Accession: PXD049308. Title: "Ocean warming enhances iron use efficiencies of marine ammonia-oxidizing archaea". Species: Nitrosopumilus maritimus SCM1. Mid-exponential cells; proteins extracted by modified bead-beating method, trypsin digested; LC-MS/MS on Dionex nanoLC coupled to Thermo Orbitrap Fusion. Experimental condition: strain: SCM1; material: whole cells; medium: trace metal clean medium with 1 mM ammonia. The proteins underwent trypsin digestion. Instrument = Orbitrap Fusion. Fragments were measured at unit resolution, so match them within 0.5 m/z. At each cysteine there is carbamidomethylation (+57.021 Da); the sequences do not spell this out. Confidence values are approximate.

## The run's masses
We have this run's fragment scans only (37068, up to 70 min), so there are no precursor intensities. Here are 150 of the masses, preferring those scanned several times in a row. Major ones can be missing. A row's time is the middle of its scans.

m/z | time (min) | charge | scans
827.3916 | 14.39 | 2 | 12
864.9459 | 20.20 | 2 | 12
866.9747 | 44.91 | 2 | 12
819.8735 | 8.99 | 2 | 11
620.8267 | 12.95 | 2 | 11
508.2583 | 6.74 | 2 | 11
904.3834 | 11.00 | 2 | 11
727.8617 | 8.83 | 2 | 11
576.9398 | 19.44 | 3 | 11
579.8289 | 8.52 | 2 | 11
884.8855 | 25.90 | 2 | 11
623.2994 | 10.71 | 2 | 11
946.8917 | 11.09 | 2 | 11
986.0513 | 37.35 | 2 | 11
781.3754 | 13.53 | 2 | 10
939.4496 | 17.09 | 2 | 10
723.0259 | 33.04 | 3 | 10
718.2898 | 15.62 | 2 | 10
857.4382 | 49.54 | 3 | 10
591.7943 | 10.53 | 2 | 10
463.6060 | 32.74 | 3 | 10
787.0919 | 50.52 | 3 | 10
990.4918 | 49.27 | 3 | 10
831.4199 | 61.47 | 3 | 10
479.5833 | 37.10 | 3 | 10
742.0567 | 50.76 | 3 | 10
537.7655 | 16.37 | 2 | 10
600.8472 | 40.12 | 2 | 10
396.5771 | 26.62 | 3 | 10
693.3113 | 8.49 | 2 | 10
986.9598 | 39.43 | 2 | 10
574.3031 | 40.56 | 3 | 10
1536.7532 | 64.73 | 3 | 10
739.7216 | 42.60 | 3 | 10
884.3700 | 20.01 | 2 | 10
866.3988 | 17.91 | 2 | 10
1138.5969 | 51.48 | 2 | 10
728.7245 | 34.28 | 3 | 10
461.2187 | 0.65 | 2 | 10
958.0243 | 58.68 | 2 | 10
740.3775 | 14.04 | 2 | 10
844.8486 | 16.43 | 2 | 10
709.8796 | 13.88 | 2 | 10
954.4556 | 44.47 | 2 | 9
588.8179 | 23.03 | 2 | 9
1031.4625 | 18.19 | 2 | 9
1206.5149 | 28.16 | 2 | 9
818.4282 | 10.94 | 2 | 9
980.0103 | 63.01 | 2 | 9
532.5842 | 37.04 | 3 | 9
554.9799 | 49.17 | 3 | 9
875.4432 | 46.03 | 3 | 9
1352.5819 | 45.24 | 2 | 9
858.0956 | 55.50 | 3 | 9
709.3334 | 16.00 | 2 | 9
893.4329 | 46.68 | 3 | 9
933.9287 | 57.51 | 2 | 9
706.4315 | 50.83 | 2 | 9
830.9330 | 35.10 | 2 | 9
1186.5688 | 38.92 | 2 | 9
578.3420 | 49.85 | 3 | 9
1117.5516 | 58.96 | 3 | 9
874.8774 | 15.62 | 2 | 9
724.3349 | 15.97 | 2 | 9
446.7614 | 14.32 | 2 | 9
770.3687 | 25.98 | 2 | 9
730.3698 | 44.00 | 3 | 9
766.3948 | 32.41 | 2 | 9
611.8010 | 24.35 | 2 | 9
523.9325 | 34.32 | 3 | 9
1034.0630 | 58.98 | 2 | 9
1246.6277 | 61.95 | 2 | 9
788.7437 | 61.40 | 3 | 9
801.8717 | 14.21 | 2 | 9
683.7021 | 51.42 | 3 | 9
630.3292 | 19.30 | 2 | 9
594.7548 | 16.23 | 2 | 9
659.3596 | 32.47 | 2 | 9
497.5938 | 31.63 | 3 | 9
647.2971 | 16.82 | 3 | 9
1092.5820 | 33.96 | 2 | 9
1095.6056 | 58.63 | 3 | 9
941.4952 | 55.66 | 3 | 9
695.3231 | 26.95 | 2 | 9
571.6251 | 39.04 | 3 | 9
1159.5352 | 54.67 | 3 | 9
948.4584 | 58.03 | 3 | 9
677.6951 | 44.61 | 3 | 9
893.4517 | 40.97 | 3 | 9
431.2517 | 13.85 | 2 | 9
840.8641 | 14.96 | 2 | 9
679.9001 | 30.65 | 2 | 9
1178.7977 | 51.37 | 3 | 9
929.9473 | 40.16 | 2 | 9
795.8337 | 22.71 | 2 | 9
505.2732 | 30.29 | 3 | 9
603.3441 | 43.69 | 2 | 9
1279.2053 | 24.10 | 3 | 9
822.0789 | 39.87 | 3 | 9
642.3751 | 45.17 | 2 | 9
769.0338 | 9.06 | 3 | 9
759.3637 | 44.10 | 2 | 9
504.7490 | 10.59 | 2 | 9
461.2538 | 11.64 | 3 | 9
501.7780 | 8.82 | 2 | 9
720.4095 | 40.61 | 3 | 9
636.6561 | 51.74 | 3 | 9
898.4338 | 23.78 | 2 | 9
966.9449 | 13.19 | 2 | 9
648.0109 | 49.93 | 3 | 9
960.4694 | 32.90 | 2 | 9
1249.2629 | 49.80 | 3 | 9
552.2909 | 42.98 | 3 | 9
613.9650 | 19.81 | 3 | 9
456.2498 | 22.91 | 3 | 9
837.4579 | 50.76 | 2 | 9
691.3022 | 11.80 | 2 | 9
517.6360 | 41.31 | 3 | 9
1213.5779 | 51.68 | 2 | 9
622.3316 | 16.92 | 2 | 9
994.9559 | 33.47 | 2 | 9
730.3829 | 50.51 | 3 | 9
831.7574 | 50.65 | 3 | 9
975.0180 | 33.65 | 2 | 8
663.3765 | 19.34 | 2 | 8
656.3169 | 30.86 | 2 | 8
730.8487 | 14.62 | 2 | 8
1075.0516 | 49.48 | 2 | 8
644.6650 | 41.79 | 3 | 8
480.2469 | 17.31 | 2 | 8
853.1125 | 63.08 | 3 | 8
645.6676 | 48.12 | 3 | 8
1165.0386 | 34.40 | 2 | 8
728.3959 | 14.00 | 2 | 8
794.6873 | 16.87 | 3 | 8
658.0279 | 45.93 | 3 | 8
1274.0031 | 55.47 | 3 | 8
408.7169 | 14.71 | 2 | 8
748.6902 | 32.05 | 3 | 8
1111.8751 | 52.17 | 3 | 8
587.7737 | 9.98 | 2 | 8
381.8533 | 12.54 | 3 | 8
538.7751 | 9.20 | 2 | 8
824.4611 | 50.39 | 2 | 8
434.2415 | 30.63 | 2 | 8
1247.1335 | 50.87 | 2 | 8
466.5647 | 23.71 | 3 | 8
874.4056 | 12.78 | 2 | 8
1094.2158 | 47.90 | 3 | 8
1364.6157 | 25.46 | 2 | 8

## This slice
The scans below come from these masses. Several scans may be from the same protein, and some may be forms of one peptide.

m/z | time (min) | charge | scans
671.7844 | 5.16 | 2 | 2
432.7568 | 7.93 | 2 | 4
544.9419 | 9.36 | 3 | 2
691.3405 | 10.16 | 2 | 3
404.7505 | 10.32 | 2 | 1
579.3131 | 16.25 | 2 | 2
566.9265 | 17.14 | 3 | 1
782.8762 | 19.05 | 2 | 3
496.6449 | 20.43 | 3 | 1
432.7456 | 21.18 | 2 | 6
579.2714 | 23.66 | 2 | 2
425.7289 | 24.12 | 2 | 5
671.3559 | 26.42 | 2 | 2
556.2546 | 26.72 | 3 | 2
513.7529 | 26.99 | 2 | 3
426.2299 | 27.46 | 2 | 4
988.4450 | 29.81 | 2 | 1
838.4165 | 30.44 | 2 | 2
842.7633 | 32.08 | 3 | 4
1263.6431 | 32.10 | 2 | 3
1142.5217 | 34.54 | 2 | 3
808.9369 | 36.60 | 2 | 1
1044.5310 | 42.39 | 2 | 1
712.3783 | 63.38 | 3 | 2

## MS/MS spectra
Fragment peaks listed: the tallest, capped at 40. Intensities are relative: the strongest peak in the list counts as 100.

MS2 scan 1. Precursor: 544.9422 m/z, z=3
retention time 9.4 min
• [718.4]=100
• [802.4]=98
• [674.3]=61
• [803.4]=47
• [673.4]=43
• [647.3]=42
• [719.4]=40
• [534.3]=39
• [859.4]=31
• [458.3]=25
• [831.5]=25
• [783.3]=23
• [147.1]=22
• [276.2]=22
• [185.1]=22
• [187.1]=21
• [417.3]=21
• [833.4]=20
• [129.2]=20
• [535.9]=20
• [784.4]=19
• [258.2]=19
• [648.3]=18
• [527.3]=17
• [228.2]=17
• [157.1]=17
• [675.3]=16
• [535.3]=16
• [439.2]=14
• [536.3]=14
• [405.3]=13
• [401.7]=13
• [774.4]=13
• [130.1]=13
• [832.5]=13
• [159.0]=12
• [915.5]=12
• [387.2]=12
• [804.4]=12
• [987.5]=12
Peak labels: 147.1 is y_1; 276.2 is y_2; 405.3 is y_3; 534.3 is y_4; 647.3 is y_5; 718.4 is y_6; 831.5 is y_7; 228.2 is b_2; 674.3 is b_6; 802.4 is b_7; 401.7 is b_7²⁺; 915.5 is b_8; 129.2 is y_1-H2O; 258.2 is y_2-H2O; 387.2 is y_3-H2O; 535.9 is y_9-H2O²⁺; 527.3 is b_5-H2O; 458.3 is b_4 or b_8²⁺; 535.3 is y_4 isotope; 648.3 is y_5 isotope; 675.3 is b_6 isotope; 719.4 is y_6 isotope; 803.4 is b_7 isotope; 832.5 is y_7 isotope
Proposed peptide: ARTESEQIAIEEEK
ID confidence: 0.99
Next best: none
From: Small ribosomal subunit protein uS3 (rps3, A9A5I9)

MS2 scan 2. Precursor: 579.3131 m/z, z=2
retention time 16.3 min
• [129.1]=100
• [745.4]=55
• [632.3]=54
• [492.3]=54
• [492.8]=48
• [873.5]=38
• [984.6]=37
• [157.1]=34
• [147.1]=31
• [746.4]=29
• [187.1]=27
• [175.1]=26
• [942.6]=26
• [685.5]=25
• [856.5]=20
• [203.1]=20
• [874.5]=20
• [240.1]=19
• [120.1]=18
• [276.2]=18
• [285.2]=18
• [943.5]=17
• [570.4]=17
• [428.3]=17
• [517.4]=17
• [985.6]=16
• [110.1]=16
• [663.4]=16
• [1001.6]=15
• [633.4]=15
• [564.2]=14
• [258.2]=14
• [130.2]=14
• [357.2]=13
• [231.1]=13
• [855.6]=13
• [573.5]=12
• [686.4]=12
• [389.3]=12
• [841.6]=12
Peak labels: 147.1 is y_1; 276.2 is y_2; 389.3 is y_3; 517.4 is y_4; 632.3 is y_5; 745.4 is y_6; 873.5 is y_7; 1001.6 is y_8; 157.1 is b_2; 285.2 is b_3; 258.2 is y_2-H2O; 856.5 is y_7-NH3; 428.3 is y_7-H2O²⁺; 984.6 is y_8-NH3; 492.3 is y_8-H2O²⁺; 129.1 is a_2; 570.4 is prec-H2O²⁺; 633.4 is y_5 isotope; 746.4 is y_6 isotope; 874.5 is y_7 isotope; 985.6 is y_8-NH3 isotope
Proposed peptide: GVQQLDQLEK
ID confidence: 0.99
Next best: none
From: Glutamyl-tRNA(Gln) amidotransferase subunit E (gatE, A9A138)

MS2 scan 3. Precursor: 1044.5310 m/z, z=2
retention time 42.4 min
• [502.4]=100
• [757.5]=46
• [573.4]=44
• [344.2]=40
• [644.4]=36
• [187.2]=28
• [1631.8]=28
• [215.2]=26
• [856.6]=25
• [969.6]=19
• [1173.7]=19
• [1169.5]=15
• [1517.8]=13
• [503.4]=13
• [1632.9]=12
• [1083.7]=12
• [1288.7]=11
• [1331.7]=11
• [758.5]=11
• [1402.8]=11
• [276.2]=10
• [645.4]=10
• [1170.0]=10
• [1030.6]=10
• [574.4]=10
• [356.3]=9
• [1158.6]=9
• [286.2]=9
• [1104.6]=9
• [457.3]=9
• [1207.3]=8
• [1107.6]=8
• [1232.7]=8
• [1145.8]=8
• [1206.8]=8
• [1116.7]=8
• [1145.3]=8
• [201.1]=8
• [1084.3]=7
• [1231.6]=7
Peak labels: 276.2 is y_2; 502.4 is y_4; 573.4 is y_5; 644.4 is y_6; 757.5 is y_7; 856.6 is y_8; 969.6 is y_9; 1116.7 is y_10; 1173.7 is y_11; 1288.7 is y_12; 1402.8 is y_13; 1517.8 is y_14; 1631.8 is y_15; 215.2 is b_2; 344.2 is b_3; 457.3 is b_4; 1232.7 is b_11; 1331.7 is b_12; 187.2 is a_2; 503.4 is y_4 isotope; 574.4 is y_5 isotope; 645.4 is y_6 isotope; 758.5 is y_7 isotope; 1632.9 is y_15 isotope
Proposed peptide: TLEINDNDGFLVLAAPEEK
ID confidence: 0.99
Next best: none
From: Glutamyl-tRNA(Gln) amidotransferase subunit E (gatE, A9A138)

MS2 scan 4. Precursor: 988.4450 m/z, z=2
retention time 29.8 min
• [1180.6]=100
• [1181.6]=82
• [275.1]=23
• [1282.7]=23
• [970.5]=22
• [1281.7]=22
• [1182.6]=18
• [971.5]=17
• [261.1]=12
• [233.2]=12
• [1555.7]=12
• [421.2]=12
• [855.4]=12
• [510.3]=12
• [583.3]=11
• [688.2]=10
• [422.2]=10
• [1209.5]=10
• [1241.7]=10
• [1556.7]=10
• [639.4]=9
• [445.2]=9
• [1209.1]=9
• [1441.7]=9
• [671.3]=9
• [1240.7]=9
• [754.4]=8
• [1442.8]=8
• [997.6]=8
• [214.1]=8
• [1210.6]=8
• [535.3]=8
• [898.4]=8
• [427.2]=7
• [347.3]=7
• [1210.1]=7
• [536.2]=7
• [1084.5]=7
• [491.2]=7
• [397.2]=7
Peak labels: 347.3 is y_3; 510.3 is y_4; 639.4 is y_5; 754.4 is y_6; 855.4 is y_7; 970.5 is y_8; 1180.6 is y_10; 1281.7 is y_11; 1441.7 is y_12; 1555.7 is y_13; 261.1 is b_2; 421.2 is b_3; 535.3 is b_4; 233.2 is a_2; 971.5 is y_8 isotope; 1181.6 is y_10 isotope; 1442.8 is y_12 isotope; 1556.7 is y_13 isotope
Proposed peptide: LFCNCTPIDTDEYSIK
ID confidence: 0.99
Next best: none
From: Glutamyl-tRNA(Gln) amidotransferase subunit E (gatE, A9A138)

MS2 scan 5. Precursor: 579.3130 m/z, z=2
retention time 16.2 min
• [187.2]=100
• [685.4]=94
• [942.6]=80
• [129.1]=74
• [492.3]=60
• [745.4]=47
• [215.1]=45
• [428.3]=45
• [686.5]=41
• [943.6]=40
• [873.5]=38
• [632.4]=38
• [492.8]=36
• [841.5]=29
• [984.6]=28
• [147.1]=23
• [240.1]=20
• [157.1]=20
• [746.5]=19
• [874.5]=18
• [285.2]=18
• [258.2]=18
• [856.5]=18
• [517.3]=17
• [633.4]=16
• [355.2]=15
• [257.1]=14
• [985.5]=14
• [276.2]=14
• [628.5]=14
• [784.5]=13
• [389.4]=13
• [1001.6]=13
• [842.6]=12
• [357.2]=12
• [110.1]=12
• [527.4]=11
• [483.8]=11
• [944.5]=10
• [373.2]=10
Same precursor as scan 2 and at about the same time. Recurring here: that scan's y_1, y_2, y_3, y_4, y_5, y_6, y_7 and y_8.
Peak labels: 147.1 is y_1; 276.2 is y_2; 389.4 is y_3; 517.3 is y_4; 632.4 is y_5; 745.4 is y_6; 373.2 is y_6²⁺; 873.5 is y_7; 1001.6 is y_8; 157.1 is b_2; 285.2 is b_3; 258.2 is y_2-H2O; 856.5 is y_7-NH3; 984.6 is y_8-NH3; 129.1 is a_2; 257.1 is a_3; 633.4 is y_5 isotope; 746.5 is y_6 isotope; 874.5 is y_7 isotope; 985.5 is y_8-NH3 isotope
Proposed peptide: GVQQLDQLEK
ID confidence: 0.99
Next best: none
From: Glutamyl-tRNA(Gln) amidotransferase subunit E (gatE, A9A138)

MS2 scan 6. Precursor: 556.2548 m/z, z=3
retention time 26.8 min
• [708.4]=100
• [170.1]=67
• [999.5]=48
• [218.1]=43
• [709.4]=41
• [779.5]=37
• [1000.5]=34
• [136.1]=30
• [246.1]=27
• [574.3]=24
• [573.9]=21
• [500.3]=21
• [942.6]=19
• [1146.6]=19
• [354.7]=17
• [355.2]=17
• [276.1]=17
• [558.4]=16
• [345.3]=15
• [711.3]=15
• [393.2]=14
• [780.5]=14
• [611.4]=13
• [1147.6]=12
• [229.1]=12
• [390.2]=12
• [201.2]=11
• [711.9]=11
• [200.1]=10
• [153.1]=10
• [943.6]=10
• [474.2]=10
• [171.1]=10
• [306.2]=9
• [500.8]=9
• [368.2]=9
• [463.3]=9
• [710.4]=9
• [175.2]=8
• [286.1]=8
Peak labels: 175.2 is y_1; 345.3 is y_3; 474.2 is y_4; 611.4 is y_5; 306.2 is y_5²⁺; 708.4 is y_6; 779.5 is y_7; 942.6 is y_8; 999.5 is y_9; 500.3 is y_9²⁺; 1146.6 is y_10; 573.9 is y_10²⁺; 711.3 is y_13²⁺; 246.1 is b_2; 229.1 is b_2-NH3; 218.1 is a_2; 390.2 is b_4 or y_7²⁺; 136.1 is immonium Y; 709.4 is y_6 isotope; 780.5 is y_7 isotope; 943.6 is y_8 isotope; 1000.5 is y_9 isotope; 1147.6 is y_10 isotope
Proposed peptide: NMSGMFGYAPHEGIR
ID confidence: 0.99
Next best: none
From: Glutamyl-tRNA(Gln) amidotransferase subunit E (gatE, A9A138)

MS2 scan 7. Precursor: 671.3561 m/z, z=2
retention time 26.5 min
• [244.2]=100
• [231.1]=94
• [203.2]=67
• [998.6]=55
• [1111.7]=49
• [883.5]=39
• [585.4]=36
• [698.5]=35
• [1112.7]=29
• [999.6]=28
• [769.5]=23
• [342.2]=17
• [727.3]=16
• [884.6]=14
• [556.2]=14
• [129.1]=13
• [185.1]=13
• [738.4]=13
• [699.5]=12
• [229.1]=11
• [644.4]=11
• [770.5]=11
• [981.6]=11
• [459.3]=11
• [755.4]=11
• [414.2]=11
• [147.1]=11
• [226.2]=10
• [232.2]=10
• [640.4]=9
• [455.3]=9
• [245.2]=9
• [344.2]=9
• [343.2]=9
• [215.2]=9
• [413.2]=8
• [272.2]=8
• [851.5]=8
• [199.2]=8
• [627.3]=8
Peak labels: 147.1 is y_1; 244.2 is y_2; 585.4 is y_5; 698.5 is y_6; 769.5 is y_7; 883.5 is y_8; 998.6 is y_9; 1111.7 is y_10; 231.1 is b_2; 344.2 is b_3; 459.3 is b_4; 644.4 is b_6; 129.1 is y_1-H2O; 226.2 is y_2-H2O; 981.6 is y_9-NH3; 556.2 is b_5-NH3; 627.3 is b_6-NH3; 203.2 is a_2; 699.5 is y_6 isotope; 770.5 is y_7 isotope; 884.6 is y_8 isotope; 999.6 is y_9 isotope; 1112.7 is y_10 isotope
Proposed peptide: TELDNAINNIPK
ID confidence: 0.99
Next best: none
From: Glutamyl-tRNA(Gln) amidotransferase subunit E (gatE, A9A138)

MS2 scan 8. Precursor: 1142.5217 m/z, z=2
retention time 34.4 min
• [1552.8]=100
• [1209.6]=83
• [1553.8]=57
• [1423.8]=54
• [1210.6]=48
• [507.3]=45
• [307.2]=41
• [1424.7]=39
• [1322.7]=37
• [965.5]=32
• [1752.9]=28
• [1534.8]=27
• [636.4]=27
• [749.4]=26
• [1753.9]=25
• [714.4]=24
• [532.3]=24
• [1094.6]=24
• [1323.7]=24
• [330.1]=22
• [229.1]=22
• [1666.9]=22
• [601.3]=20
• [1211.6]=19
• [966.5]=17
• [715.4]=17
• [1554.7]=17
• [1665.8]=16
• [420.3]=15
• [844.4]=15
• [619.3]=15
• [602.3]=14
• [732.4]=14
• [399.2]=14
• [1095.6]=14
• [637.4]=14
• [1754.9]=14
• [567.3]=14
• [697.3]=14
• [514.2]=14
Peak labels: 307.2 is y_2; 420.3 is y_3; 507.3 is y_4; 636.4 is y_5; 749.4 is y_6; 965.5 is y_8; 1094.6 is y_9; 1209.6 is y_10; 1322.7 is y_11; 1423.8 is y_12; 1552.8 is y_13; 1665.8 is y_14; 1752.9 is y_15; 532.3 is b_5; 619.3 is b_6; 732.4 is b_7; 1534.8 is y_13-H2O; 514.2 is b_5-H2O; 601.3 is b_6-H2O; 714.4 is b_7-H2O; 844.4 is b_8-NH3; 637.4 is y_5 isotope; 966.5 is y_8 isotope; 1095.6 is y_9 isotope; 1210.6 is y_10 isotope; 1323.7 is y_11 isotope; 1424.7 is y_12 isotope; 1553.8 is y_13 isotope; 1753.9 is y_15 isotope
Proposed peptide: AMNNTSIETIDESELESICK
ID confidence: 0.99
Next best: none
From: Glutamyl-tRNA(Gln) amidotransferase subunit E (gatE, A9A138)

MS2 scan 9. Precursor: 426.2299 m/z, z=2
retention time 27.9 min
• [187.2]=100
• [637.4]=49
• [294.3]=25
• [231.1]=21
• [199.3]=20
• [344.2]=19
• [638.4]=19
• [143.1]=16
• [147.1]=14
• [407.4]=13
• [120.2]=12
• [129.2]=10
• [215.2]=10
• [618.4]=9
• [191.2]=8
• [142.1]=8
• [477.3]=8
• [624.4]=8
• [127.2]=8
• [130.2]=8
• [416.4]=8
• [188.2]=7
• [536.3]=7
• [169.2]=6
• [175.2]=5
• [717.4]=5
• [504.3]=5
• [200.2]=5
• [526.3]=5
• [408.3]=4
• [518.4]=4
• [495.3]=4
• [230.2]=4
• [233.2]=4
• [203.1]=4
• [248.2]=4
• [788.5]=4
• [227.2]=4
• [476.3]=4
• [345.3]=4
Peak labels: 147.1 is y_1; 294.3 is y_2; 407.4 is y_3; 536.3 is y_4; 637.4 is y_5; 215.2 is b_2; 129.2 is y_1-H2O; 518.4 is y_4-H2O; 187.2 is a_2; 120.2 is immonium F; 408.3 is y_3 isotope; 638.4 is y_5 isotope
Proposed peptide: DVTELFK
ID confidence: 0.99
Next best: none
From: Glutamyl-tRNA(Gln) amidotransferase subunit E (gatE, A9A138)

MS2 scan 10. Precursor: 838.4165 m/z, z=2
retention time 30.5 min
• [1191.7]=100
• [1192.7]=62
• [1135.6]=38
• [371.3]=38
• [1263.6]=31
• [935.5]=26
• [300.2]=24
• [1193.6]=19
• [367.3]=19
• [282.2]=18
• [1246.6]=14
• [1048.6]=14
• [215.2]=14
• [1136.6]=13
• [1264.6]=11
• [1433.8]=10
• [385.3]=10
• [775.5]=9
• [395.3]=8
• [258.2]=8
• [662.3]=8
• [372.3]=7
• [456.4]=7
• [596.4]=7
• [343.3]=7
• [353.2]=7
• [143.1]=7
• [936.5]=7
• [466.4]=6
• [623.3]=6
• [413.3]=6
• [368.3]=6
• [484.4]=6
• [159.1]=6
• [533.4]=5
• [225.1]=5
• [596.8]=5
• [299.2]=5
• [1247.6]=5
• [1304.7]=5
Peak labels: 533.4 is y_5; 662.3 is y_6; 775.5 is y_7; 935.5 is y_8; 1048.6 is y_9; 1135.6 is y_10; 1263.6 is y_11; 1433.8 is y_13; 300.2 is b_3; 413.3 is b_4; 1246.6 is y_11-NH3; 623.3 is y_11-H2O²⁺; 225.1 is b_2-H2O; 282.2 is b_3-H2O; 395.3 is b_4-H2O; 215.2 is a_2; 385.3 is a_4; 936.5 is y_8 isotope; 1136.6 is y_10 isotope; 1247.6 is y_11-NH3 isotope; 1264.6 is y_11 isotope
Proposed peptide: EIGIQSICLEEDAAK
ID confidence: 0.99
Next best: none
From: Glutamyl-tRNA(Gln) amidotransferase subunit E (gatE, A9A138)

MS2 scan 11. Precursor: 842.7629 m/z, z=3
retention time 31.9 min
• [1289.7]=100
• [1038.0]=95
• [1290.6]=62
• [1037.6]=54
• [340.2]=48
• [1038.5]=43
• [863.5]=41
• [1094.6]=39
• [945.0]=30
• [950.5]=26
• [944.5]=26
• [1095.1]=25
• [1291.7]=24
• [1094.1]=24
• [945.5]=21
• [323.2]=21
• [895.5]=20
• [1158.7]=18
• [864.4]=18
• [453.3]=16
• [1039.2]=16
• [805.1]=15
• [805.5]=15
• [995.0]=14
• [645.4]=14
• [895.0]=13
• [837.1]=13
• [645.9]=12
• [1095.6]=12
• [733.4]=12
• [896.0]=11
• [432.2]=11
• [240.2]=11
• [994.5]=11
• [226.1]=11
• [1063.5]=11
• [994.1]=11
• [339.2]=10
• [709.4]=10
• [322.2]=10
Peak labels: 863.5 is y_7; 950.5 is y_8; 1063.5 is y_9; 1289.7 is y_11; 645.4 is y_11²⁺; 709.4 is y_12²⁺; 895.0 is y_15²⁺; 944.5 is y_16²⁺; 994.1 is y_17²⁺; 1037.6 is y_18²⁺; 1094.1 is y_19²⁺; 805.1 is y_21³⁺; 340.2 is b_3; 453.3 is b_4; 322.2 is b_3-H2O; 323.2 is b_3-NH3; 432.2 is y_3-NH3 or y_7²⁺; 837.1 is prec-H2O³⁺; 864.4 is y_7 isotope; 1290.6 is y_11 isotope
Proposed peptide: NPQISVVEIEKPELSPSVMCNR
ID confidence: 0.99
Next best: none
From: Small ribosomal subunit protein uS3 (rps3, A9A5I9)

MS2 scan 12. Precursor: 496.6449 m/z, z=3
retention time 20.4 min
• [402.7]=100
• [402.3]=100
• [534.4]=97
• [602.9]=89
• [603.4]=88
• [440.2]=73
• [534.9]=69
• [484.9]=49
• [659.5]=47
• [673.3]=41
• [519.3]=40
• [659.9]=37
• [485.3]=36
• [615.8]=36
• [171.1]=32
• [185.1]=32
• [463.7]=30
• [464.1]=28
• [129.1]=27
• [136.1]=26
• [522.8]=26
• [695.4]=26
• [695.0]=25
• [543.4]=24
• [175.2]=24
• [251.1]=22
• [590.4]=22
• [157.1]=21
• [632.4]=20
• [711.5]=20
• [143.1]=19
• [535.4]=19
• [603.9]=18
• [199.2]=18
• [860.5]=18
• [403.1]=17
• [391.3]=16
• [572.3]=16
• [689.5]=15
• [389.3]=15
Peak labels: 175.2 is y_1; 711.5 is y_7; 484.9 is y_9²⁺; 534.4 is y_10²⁺; 602.9 is y_11²⁺; 402.7 is y_11³⁺; 659.5 is y_12²⁺; 440.2 is y_12³⁺; 695.0 is y_13²⁺; 463.7 is y_13³⁺; 171.1 is b_2; 389.3 is b_7²⁺; 522.8 is b_10²⁺; 572.3 is b_11²⁺; 157.1 is y_1-H2O; 143.1 is a_2
Proposed peptide: VALHVTRPGIVIGR
ID confidence: 0.99
Next best: none
From: Small ribosomal subunit protein uS3 (rps3, A9A5I9)

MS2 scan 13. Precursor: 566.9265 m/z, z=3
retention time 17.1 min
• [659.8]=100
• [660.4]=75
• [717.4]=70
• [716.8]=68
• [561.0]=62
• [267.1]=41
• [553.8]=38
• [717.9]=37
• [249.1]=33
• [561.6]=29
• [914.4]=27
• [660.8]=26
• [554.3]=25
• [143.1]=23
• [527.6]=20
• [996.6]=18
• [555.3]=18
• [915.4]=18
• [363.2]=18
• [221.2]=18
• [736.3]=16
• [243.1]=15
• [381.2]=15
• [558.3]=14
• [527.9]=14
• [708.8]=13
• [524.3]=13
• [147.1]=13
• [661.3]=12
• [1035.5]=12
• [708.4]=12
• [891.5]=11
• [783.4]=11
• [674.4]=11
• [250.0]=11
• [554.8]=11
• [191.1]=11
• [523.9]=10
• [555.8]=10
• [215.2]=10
Peak labels: 674.4 is y_5; 553.8 is y_8²⁺; 659.8 is y_10²⁺; 716.8 is y_11²⁺; 523.9 is y_12³⁺; 267.1 is b_2; 381.2 is b_3; 191.1 is b_3²⁺; 249.1 is b_2-H2O; 363.2 is b_3-H2O; 561.0 is prec-H2O³⁺
Proposed peptide: EHNPDFERPESWR
ID confidence: 0.90
Next best: none
From: Large ribosomal subunit protein eL32 (Nmar_0391, A9A588)

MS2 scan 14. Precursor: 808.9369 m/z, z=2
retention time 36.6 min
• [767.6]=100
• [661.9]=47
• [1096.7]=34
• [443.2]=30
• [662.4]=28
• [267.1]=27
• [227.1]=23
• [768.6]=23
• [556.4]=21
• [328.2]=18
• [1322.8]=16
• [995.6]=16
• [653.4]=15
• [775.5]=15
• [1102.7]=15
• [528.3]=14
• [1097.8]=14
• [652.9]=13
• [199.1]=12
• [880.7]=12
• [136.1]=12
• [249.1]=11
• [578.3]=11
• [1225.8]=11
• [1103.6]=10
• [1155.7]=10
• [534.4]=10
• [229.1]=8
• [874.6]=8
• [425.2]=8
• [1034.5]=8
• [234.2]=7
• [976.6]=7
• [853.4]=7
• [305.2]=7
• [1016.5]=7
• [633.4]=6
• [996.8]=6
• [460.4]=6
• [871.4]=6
Peak labels: 234.2 is y_2; 460.4 is y_4; 767.6 is y_7; 880.7 is y_8; 995.6 is y_9; 1096.7 is y_10; 1225.8 is y_11; 1322.8 is y_12; 661.9 is y_12²⁺; 556.4 is y_5-NH3; 652.9 is y_12-H2O²⁺; 267.1 is a_2; 1016.5 is a_9; 136.1 is immonium Y; 768.6 is y_7 isotope; 996.8 is y_9 isotope; 1097.8 is y_10 isotope
Proposed peptide: MYPETDIPPIIISK
ID confidence: 0.99
Next best: none
From: Glutamyl-tRNA(Gln) amidotransferase subunit E (gatE, A9A138)

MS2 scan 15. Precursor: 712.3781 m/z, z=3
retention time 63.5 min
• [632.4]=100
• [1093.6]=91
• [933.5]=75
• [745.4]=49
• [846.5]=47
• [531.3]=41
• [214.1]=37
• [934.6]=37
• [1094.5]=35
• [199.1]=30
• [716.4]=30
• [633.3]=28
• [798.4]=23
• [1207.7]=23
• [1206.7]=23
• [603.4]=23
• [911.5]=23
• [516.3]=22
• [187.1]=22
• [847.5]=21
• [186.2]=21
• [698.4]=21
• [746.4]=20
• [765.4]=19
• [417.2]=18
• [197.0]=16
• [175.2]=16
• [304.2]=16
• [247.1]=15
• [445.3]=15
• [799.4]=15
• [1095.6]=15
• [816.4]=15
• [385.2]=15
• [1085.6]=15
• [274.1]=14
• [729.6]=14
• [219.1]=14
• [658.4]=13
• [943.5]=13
Peak labels: 175.2 is y_1; 304.2 is y_2; 417.2 is y_3; 531.3 is y_4; 632.4 is y_5; 745.4 is y_6; 846.5 is y_7; 933.5 is y_8; 1093.6 is y_9; 1206.7 is y_10; 214.1 is b_2; 658.4 is b_6; 729.6 is b_7; 816.4 is b_8; 197.0 is b_2-NH3; 798.4 is b_8-H2O; 186.2 is a_2; 633.3 is y_5 isotope; 746.4 is y_6 isotope; 847.5 is y_7 isotope; 934.6 is y_8 isotope; 1094.5 is y_9 isotope
Proposed peptide: VNPTFVASILCSTITNLER
ID confidence: 0.99
Next best: none
From: Glutamyl-tRNA(Gln) amidotransferase subunit E (gatE, A9A138)

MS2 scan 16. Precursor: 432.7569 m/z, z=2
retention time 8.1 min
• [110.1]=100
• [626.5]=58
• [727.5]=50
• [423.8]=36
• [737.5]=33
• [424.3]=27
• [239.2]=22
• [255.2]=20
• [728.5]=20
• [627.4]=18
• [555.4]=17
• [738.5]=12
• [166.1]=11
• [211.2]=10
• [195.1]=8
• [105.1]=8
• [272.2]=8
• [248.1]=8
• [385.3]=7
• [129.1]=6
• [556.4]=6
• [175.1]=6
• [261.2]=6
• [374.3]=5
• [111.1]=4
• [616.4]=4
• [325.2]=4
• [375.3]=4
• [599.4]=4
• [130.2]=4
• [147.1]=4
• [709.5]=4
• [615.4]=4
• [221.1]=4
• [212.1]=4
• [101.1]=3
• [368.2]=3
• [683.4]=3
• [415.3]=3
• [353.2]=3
Peak labels: 175.1 is y_1; 272.2 is y_2; 385.3 is y_3; 555.4 is y_5; 626.5 is y_6; 727.5 is y_7; 239.2 is b_2; 255.2 is y_2-NH3; 368.2 is y_3-NH3; 709.5 is y_7-H2O; 221.1 is b_2-H2O; 211.2 is a_2; 423.8 is prec-H2O²⁺; 556.4 is y_5 isotope; 627.4 is y_6 isotope; 728.5 is y_7 isotope
Proposed peptide: HTAGILPR
ID confidence: 0.99
Next best: none
From: Small ribosomal subunit protein uS3 (rps3, A9A5I9)

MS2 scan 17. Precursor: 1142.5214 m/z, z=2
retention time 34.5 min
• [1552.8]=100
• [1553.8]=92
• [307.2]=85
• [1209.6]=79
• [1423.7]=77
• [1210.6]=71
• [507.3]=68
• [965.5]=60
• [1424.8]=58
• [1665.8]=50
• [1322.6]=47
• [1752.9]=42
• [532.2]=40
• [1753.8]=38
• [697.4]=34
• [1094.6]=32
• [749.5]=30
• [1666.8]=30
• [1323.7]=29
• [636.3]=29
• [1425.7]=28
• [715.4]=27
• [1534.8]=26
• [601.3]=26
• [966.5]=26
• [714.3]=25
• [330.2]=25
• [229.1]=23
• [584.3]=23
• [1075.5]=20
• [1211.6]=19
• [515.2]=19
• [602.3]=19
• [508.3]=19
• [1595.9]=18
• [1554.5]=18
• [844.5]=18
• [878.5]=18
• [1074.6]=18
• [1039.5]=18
The same precursor as scan 8 and at about the same time. Recurring here: that scan's y_8, y_9, y_10, y_11, y_12, y_13, y_14 and y_15.
Peak labels: 307.2 is y_2; 507.3 is y_4; 636.3 is y_5; 749.5 is y_6; 878.5 is y_7; 965.5 is y_8; 1094.6 is y_9; 1209.6 is y_10; 1322.6 is y_11; 1423.7 is y_12; 1552.8 is y_13; 1665.8 is y_14; 1752.9 is y_15; 532.2 is b_5; 1075.5 is b_10; 1534.8 is y_13-H2O; 515.2 is b_5-NH3; 601.3 is b_6-H2O; 714.3 is b_7-H2O; 715.4 is b_7-NH3; 844.5 is b_8-NH3; 508.3 is y_4 isotope; 966.5 is y_8 isotope; 1210.6 is y_10 isotope; 1323.7 is y_11 isotope; 1424.8 is y_12 isotope; 1553.8 is y_13 isotope; 1666.8 is y_14 isotope; 1753.8 is y_15 isotope
Proposed peptide: AMNNTSIETIDESELESICK
ID confidence: 0.99
Next best: none
From: Glutamyl-tRNA(Gln) amidotransferase subunit E (gatE, A9A138)

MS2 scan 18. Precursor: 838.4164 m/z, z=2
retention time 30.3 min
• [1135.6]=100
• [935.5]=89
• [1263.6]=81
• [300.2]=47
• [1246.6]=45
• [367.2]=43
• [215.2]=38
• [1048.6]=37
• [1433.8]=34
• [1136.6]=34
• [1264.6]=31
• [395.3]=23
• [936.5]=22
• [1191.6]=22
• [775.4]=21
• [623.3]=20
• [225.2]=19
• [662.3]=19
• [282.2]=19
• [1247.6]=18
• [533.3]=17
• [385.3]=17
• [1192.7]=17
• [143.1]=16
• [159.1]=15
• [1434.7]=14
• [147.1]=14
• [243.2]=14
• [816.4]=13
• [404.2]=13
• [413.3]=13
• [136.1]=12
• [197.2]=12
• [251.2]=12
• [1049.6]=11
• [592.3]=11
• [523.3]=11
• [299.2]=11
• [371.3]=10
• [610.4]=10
The same precursor as scan 10 and at about the same time. Recurring here: that scan's y_5, y_6, y_7, y_8, y_9, y_10, y_11 and y_13.
Peak labels: 147.1 is y_1; 404.2 is y_4; 533.3 is y_5; 662.3 is y_6; 775.4 is y_7; 935.5 is y_8; 1048.6 is y_9; 1135.6 is y_10; 1263.6 is y_11; 1433.8 is y_13; 243.2 is b_2; 300.2 is b_3; 413.3 is b_4; 1246.6 is y_11-NH3; 623.3 is y_11-H2O²⁺; 225.2 is b_2-H2O; 282.2 is b_3-H2O; 395.3 is b_4-H2O; 523.3 is b_5-H2O; 610.4 is b_6-H2O; 215.2 is a_2; 385.3 is a_4; 936.5 is y_8 isotope; 1049.6 is y_9 isotope; 1136.6 is y_10 isotope; 1247.6 is y_11-NH3 isotope; 1264.6 is y_11 isotope; 1434.7 is y_13 isotope
Proposed peptide: EIGIQSICLEEDAAK
ID confidence: 0.99
Next best: none
From: Glutamyl-tRNA(Gln) amidotransferase subunit E (gatE, A9A138)

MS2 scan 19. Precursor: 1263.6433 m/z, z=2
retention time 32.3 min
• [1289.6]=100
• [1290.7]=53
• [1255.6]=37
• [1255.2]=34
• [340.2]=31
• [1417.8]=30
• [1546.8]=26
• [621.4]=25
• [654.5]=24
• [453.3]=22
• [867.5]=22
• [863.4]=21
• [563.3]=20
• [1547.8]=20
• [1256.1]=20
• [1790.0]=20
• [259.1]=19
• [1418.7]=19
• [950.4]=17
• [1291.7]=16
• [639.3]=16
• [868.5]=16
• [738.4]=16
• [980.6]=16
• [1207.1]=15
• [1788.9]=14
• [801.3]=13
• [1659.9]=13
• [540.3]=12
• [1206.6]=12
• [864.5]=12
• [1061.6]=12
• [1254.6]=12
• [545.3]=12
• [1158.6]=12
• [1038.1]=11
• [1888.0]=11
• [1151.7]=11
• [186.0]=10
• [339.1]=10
The same neutral mass as scan 11, in a different charge state and at about the same time. Shared peaks include scan 11's b_3, b_4, y_7, y_8 and y_11.
Peak labels: 863.4 is y_7; 950.4 is y_8; 1289.6 is y_11; 1417.8 is y_12; 1546.8 is y_13; 1659.9 is y_14; 1788.9 is y_15; 1888.0 is y_16; 1206.6 is y_21²⁺; 340.2 is b_3; 453.3 is b_4; 540.3 is b_5; 639.3 is b_6; 738.4 is b_7; 867.5 is b_8; 980.6 is b_9; 563.3 is y_4-NH3; 621.4 is b_6-H2O; 1254.6 is prec-H2O²⁺; 864.5 is y_7 isotope; 1290.7 is y_11 isotope; 1418.7 is y_12 isotope; 1547.8 is y_13 isotope
Proposed peptide: NPQISVVEIEKPELSPSVMCNR
ID confidence: 0.99
Next best: none
From: Small ribosomal subunit protein uS3 (rps3, A9A5I9)

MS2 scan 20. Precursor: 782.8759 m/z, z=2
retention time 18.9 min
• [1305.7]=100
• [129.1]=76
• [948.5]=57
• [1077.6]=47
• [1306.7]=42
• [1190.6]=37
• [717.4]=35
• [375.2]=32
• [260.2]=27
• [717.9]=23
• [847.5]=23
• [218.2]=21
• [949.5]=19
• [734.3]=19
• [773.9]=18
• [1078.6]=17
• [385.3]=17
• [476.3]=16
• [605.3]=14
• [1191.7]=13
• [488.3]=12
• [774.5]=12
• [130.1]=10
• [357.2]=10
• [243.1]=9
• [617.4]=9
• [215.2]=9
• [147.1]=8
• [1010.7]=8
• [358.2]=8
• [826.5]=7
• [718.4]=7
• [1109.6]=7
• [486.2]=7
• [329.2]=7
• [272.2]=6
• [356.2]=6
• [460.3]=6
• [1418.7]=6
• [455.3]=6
Peak labels: 147.1 is y_1; 218.2 is y_2; 476.3 is y_4; 605.3 is y_5; 734.3 is y_6; 847.5 is y_7; 948.5 is y_8; 1077.6 is y_9; 1190.6 is y_10; 1305.7 is y_11; 717.4 is y_12²⁺; 260.2 is b_2; 375.2 is b_3; 488.3 is b_4; 617.4 is b_5; 718.4 is b_6; 1418.7 is b_12; 129.1 is y_1-H2O; 329.2 is y_3-H2O; 243.1 is b_2-NH3; 357.2 is b_3-H2O; 460.3 is a_4; 773.9 is prec-H2O²⁺; 949.5 is y_8 isotope; 1078.6 is y_9 isotope; 1191.7 is y_10 isotope; 1306.7 is y_11 isotope
Proposed peptide: MKDLETLEEEEAK
ID confidence: 0.99
Next best: none
From: Small ribosomal subunit protein uS3 (rps3, A9A5I9)

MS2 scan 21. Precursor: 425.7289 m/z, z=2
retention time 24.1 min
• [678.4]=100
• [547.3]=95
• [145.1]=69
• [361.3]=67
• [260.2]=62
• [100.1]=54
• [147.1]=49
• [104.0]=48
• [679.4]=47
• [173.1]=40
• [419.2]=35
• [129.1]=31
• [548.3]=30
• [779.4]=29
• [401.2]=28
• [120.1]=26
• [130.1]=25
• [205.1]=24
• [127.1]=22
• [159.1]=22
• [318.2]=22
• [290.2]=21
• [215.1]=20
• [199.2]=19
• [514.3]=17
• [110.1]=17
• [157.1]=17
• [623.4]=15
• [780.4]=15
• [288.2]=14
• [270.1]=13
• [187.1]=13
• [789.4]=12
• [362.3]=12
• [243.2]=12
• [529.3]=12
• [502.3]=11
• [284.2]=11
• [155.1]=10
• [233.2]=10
Peak labels: 147.1 is y_1; 260.2 is y_2; 361.3 is y_3; 547.3 is y_4; 678.4 is y_5; 779.4 is y_6; 173.1 is b_2; 129.1 is y_1-H2O; 243.2 is y_2-NH3; 529.3 is y_4-H2O; 155.1 is b_2-H2O; 145.1 is a_2; 104.0 is immonium M; 159.1 is immonium W; 362.3 is y_3 isotope; 548.3 is y_4 isotope; 679.4 is y_5 isotope; 780.4 is y_6 isotope
Proposed peptide: ATMWTLK
ID confidence: 0.99
Next best: none
From: Small ribosomal subunit protein uS3 (rps3, A9A5I9)

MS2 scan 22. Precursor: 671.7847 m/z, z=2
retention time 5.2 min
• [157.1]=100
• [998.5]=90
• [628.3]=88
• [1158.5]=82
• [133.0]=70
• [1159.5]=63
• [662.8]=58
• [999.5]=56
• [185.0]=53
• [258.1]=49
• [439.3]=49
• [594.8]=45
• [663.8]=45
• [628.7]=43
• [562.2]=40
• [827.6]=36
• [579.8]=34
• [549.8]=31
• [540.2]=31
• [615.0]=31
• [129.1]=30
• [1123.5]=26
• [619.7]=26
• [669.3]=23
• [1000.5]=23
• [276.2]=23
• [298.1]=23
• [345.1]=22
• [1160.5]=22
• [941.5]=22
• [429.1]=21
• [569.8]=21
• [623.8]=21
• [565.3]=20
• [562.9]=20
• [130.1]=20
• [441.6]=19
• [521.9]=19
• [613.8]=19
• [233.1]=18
Peak labels: 276.2 is y_2; 439.3 is y_3; 540.2 is y_4; 669.3 is y_5; 827.6 is y_7; 941.5 is y_8; 998.5 is y_9; 1158.5 is y_10; 579.8 is y_10²⁺; 628.3 is y_11²⁺; 185.0 is b_2; 345.1 is b_3; 129.1 is y_1-H2O; 258.1 is y_2-H2O; 157.1 is a_2; 662.8 is prec-H2O²⁺; 999.5 is y_9 isotope; 1159.5 is y_10 isotope
Proposed peptide: SPCGNGTETYEK
ID confidence: 0.99
Next best: none
From: Small ribosomal subunit protein uS10 (rps10, A9A3J7)

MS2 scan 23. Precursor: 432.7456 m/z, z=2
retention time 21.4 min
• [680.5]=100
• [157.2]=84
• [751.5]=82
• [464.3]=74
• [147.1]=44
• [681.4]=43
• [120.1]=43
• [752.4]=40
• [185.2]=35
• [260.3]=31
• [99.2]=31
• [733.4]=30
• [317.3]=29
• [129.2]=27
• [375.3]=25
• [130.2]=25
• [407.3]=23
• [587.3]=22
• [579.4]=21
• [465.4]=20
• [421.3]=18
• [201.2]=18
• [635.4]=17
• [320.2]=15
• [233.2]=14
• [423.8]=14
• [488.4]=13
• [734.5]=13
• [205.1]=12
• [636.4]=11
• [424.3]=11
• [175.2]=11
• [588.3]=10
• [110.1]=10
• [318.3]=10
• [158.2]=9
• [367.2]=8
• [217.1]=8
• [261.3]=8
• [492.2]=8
Peak labels: 147.1 is y_1; 260.3 is y_2; 317.3 is y_3; 464.3 is y_4; 579.4 is y_5; 680.5 is y_6; 751.5 is y_7; 185.2 is b_2; 129.2 is y_1-H2O; 733.4 is y_7-H2O; 587.3 is b_6-H2O; 157.2 is a_2; 423.8 is prec-H2O²⁺; 120.1 is immonium F; 465.4 is y_4 isotope; 588.3 is b_6-H2O isotope; 681.4 is y_6 isotope; 752.4 is y_7 isotope
Proposed peptide: LATDFGLK
ID confidence: 0.99
Next best: none
From: Small ribosomal subunit protein uS3 (rps3, A9A5I9)

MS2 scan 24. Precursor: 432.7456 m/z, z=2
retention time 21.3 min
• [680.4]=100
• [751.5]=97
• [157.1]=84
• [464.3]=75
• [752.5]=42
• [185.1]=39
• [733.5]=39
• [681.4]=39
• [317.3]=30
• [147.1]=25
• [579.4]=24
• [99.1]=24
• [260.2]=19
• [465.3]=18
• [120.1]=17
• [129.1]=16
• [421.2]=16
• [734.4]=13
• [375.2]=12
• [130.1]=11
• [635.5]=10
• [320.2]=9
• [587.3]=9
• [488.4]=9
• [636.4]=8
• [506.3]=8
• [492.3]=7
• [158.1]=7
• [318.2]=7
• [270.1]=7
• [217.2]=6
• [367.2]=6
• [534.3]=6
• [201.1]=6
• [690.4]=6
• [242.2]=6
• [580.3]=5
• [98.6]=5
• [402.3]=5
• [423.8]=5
The same precursor as scan 23 and at about the same time. Shared peaks include scan 23's b_2, y_1, y_2, y_3, y_4, y_5, y_6 and y_7.
Peak labels: 147.1 is y_1; 260.2 is y_2; 317.3 is y_3; 464.3 is y_4; 579.4 is y_5; 680.4 is y_6; 751.5 is y_7; 185.1 is b_2; 129.1 is y_1-H2O; 242.2 is y_2-H2O; 587.3 is b_6-H2O; 157.1 is a_2; 690.4 is a_7; 423.8 is prec-H2O²⁺; 120.1 is immonium F; 465.3 is y_4 isotope; 580.3 is y_5 isotope; 681.4 is y_6 isotope; 752.5 is y_7 isotope
Proposed peptide: LATDFGLK
ID confidence: 0.99
Next best: none
From: Small ribosomal subunit protein uS3 (rps3, A9A5I9)

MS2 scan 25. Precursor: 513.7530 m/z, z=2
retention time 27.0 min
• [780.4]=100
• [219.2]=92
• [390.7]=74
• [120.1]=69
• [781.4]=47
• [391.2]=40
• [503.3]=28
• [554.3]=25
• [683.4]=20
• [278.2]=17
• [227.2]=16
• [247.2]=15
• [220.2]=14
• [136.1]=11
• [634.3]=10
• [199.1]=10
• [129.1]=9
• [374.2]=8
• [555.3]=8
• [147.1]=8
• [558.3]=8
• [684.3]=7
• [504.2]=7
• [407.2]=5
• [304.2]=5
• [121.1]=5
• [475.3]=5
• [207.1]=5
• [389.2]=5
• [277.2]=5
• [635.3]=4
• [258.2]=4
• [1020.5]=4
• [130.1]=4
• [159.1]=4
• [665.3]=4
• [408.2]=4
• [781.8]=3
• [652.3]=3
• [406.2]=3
Peak labels: 147.1 is y_1; 278.2 is y_2; 407.2 is y_3; 554.3 is y_4; 683.4 is y_5; 780.4 is y_6; 390.7 is y_6²⁺; 247.2 is b_2; 129.1 is y_1-H2O; 389.2 is y_3-H2O; 665.3 is y_5-H2O; 219.2 is a_2; 555.3 is y_4 isotope; 684.3 is y_5 isotope; 781.4 is y_6 isotope
Proposed peptide: FVPEFEMK
ID confidence: 0.99
Next best: none
From: Small ribosomal subunit protein uS3 (rps3, A9A5I9)

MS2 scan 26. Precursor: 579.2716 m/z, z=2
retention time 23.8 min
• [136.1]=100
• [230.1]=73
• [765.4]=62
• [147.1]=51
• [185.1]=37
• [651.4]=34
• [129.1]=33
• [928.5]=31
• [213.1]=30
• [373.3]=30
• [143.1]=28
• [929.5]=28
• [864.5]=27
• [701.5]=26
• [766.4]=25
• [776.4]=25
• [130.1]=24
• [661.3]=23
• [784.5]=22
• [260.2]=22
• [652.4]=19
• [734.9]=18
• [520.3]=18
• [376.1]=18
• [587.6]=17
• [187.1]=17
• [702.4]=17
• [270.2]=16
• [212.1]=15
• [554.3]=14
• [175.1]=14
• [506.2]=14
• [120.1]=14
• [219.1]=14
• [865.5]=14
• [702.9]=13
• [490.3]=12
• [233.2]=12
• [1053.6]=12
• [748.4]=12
Peak labels: 147.1 is y_1; 260.2 is y_2; 373.3 is y_3; 520.3 is y_4; 651.4 is y_5; 765.4 is y_6; 928.5 is y_7; 230.1 is b_2; 129.1 is y_1-H2O; 748.4 is y_6-NH3; 212.1 is b_2-H2O; 213.1 is b_2-NH3; 376.1 is b_3-NH3; 136.1 is immonium Y; 652.4 is y_5 isotope; 766.4 is y_6 isotope
Proposed peptide: DNYNMM[Oxidation]LLK
ID confidence: 0.95
Next best: none
From: Small ribosomal subunit protein uS3 (rps3, A9A5I9)

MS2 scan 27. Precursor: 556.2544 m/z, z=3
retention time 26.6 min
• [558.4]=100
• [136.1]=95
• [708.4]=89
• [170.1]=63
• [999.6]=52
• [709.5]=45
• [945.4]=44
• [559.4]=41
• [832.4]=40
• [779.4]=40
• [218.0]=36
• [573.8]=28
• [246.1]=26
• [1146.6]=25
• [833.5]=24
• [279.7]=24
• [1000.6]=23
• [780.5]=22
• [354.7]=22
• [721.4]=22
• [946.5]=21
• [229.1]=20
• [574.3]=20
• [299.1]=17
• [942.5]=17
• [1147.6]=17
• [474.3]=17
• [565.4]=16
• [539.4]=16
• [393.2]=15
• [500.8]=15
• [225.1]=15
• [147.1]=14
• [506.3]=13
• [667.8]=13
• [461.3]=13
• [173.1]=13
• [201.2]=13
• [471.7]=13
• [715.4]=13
Same precursor as scan 6 and at about the same time. The peaks in common include that scan's y_4, y_6, y_7, y_8, y_9, y_9²⁺, y_10 and y_10²⁺.
Peak labels: 173.1 is y_3²⁺; 474.3 is y_4; 708.4 is y_6; 779.4 is y_7; 942.5 is y_8; 999.6 is y_9; 500.8 is y_9²⁺; 1146.6 is y_10; 573.8 is y_10²⁺; 667.8 is y_12²⁺; 246.1 is b_2; 229.1 is b_2-NH3; 218.0 is a_2; 136.1 is immonium Y; 709.5 is y_6 isotope; 780.5 is y_7 isotope; 1000.6 is y_9 isotope; 1147.6 is y_10 isotope
Proposed peptide: NMSGMFGYAPHEGIR
ID confidence: 0.99
Next best: none
From: Glutamyl-tRNA(Gln) amidotransferase subunit E (gatE, A9A138)

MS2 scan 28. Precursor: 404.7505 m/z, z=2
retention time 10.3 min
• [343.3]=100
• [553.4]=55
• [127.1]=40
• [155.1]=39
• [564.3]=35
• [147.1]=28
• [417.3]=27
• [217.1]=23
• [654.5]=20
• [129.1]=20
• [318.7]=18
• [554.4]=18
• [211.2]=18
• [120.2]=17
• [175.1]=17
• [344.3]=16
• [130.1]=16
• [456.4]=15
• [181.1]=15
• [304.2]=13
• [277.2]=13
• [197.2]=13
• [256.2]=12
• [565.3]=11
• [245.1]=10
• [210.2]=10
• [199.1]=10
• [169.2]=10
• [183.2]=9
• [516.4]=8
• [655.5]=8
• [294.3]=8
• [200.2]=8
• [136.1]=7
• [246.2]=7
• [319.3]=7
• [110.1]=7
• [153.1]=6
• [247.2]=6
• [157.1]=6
Peak labels: 147.1 is y_1; 246.2 is y_2; 343.3 is y_3; 456.4 is y_4; 553.4 is y_5; 277.2 is y_5²⁺; 654.5 is y_6; 155.1 is b_2; 256.2 is b_3; 129.1 is y_1-H2O; 127.1 is a_2; 554.4 is y_5 isotope; 655.5 is y_6 isotope
Proposed peptide: GPTPLPVK
ID confidence: 0.99
Next best: none
From: Small ribosomal subunit protein uS10 (rps10, A9A3J7)

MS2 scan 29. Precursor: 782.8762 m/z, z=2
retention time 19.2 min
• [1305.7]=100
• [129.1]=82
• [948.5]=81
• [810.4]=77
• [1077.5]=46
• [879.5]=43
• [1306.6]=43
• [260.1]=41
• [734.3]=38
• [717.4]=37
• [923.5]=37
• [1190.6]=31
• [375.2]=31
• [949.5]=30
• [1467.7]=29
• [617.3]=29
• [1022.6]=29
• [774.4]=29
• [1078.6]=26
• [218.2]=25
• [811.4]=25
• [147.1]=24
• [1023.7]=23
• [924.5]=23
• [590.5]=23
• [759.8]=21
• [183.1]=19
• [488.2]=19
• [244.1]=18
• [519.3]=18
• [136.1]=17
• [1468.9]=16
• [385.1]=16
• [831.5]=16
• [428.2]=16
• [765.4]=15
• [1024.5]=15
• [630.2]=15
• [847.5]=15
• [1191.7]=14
Same precursor as scan 20 and at about the same time. Shared peaks include scan 20's y_2, y_6, y_7, y_8, y_9, y_10, y_11 and y_12²⁺.
Peak labels: 147.1 is y_1; 218.2 is y_2; 734.3 is y_6; 847.5 is y_7; 948.5 is y_8; 1077.5 is y_9; 1190.6 is y_10; 1305.7 is y_11; 717.4 is y_12²⁺; 260.1 is b_2; 375.2 is b_3; 488.2 is b_4; 617.3 is b_5; 831.5 is b_7; 129.1 is y_1-H2O; 949.5 is y_8 isotope; 1078.6 is y_9 isotope; 1191.7 is y_10 isotope; 1306.6 is y_11 isotope
Proposed peptide: MKDLETLEEEEAK
ID confidence: 0.99
Next best: none
From: Small ribosomal subunit protein uS3 (rps3, A9A5I9)

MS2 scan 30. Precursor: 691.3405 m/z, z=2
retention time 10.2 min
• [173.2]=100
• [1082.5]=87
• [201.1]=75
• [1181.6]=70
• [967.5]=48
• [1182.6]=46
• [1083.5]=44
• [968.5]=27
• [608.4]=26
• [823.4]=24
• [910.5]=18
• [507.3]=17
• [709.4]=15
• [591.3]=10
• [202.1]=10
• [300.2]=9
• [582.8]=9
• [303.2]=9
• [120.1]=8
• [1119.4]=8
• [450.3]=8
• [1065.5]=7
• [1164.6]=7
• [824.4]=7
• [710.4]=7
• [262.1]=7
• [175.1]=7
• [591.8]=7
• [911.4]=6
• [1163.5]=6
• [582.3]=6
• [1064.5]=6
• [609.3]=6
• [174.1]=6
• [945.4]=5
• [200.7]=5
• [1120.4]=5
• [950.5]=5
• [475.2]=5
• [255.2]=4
Peak labels: 175.1 is y_1; 303.2 is y_2; 450.3 is y_3; 507.3 is y_4; 608.4 is y_5; 709.4 is y_6; 823.4 is y_7; 910.5 is y_8; 967.5 is y_9; 1082.5 is y_10; 1181.6 is y_11; 201.1 is b_2; 300.2 is b_3; 950.5 is y_9-NH3; 1064.5 is y_10-H2O; 1065.5 is y_10-NH3; 1163.5 is y_11-H2O; 1164.6 is y_11-NH3; 582.3 is y_11-H2O²⁺; 173.2 is a_2; 591.3 is y_5-NH3 or y_11²⁺; 120.1 is immonium F; 609.3 is y_5 isotope; 710.4 is y_6 isotope; 824.4 is y_7 isotope; 911.4 is y_8 isotope; 968.5 is y_9 isotope; 1083.5 is y_10 isotope; 1182.6 is y_11 isotope
Proposed peptide: TVVDGSNTTGFQR
ID confidence: 0.99
Next best: none
From: Glutamyl-tRNA(Gln) amidotransferase subunit E (gatE, A9A138)

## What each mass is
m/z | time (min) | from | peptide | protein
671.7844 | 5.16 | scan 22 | SPCGNGTETYEK | rps10
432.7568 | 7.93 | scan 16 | HTAGILPR | rps3
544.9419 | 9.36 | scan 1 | ARTESEQIAIEEEK | rps3
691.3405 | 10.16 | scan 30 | TVVDGSNTTGFQR | gatE
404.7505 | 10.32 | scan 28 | GPTPLPVK | rps10
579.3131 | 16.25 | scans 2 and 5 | GVQQLDQLEK | gatE
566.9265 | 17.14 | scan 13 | EHNPDFERPESWR | Large ribosomal subunit protein eL32 (A9A588)
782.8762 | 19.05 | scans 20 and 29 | MKDLETLEEEEAK | rps3
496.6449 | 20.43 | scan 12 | VALHVTRPGIVIGR | rps3
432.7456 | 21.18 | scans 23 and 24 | LATDFGLK | rps3
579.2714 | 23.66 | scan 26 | DNYNMM[Oxidation]LLK | rps3
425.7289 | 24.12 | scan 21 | ATMWTLK | rps3
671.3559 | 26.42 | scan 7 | TELDNAINNIPK | gatE
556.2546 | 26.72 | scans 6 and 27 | NMSGMFGYAPHEGIR | gatE
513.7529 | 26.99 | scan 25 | FVPEFEMK | rps3
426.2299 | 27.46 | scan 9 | DVTELFK | gatE
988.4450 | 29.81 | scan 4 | LFCNCTPIDTDEYSIK | gatE
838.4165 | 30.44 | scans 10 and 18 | EIGIQSICLEEDAAK | gatE
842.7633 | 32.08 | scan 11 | NPQISVVEIEKPELSPSVMCNR | rps3
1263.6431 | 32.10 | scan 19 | NPQISVVEIEKPELSPSVMCNR | rps3
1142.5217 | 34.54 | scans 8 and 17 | AMNNTSIETIDESELESICK | gatE
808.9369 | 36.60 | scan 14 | MYPETDIPPIIISK | gatE
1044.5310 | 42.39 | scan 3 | TLEINDNDGFLVLAAPEEK | gatE
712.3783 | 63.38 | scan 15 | VNPTFVASILCSTITNLER | gatE

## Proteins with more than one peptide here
- Scans 1, 11, 12, 16, 19, 20, 21, 23, 24, 25, 26 and 29: 9 peptides of Small ribosomal subunit protein uS3 (rps3, A9A5I9). These scans cover residues 10-18, 44-57, 69-98, 112-118, 146-153, 188-195 and 223-249 of its 251 residues.
- Scans 2, 3, 4, 5, 6, 7, 8, 9, 10, 14, 15, 17, 18, 27 and 30: 11 peptides of Glutamyl-tRNA(Gln) amidotransferase subunit E (gatE, A9A138). These scans cover residues 27-42, 122-134, 150-164, 242-251, 284-290, 314-328, 367-385, 430-455, 496-514 and 562-581 of its 634 residues.
- Scans 22 and 28: 2 peptides of Small ribosomal subunit protein uS10 (rps10, A9A3J7). These scans cover residues 37-44 and 53-64 of its 102 residues.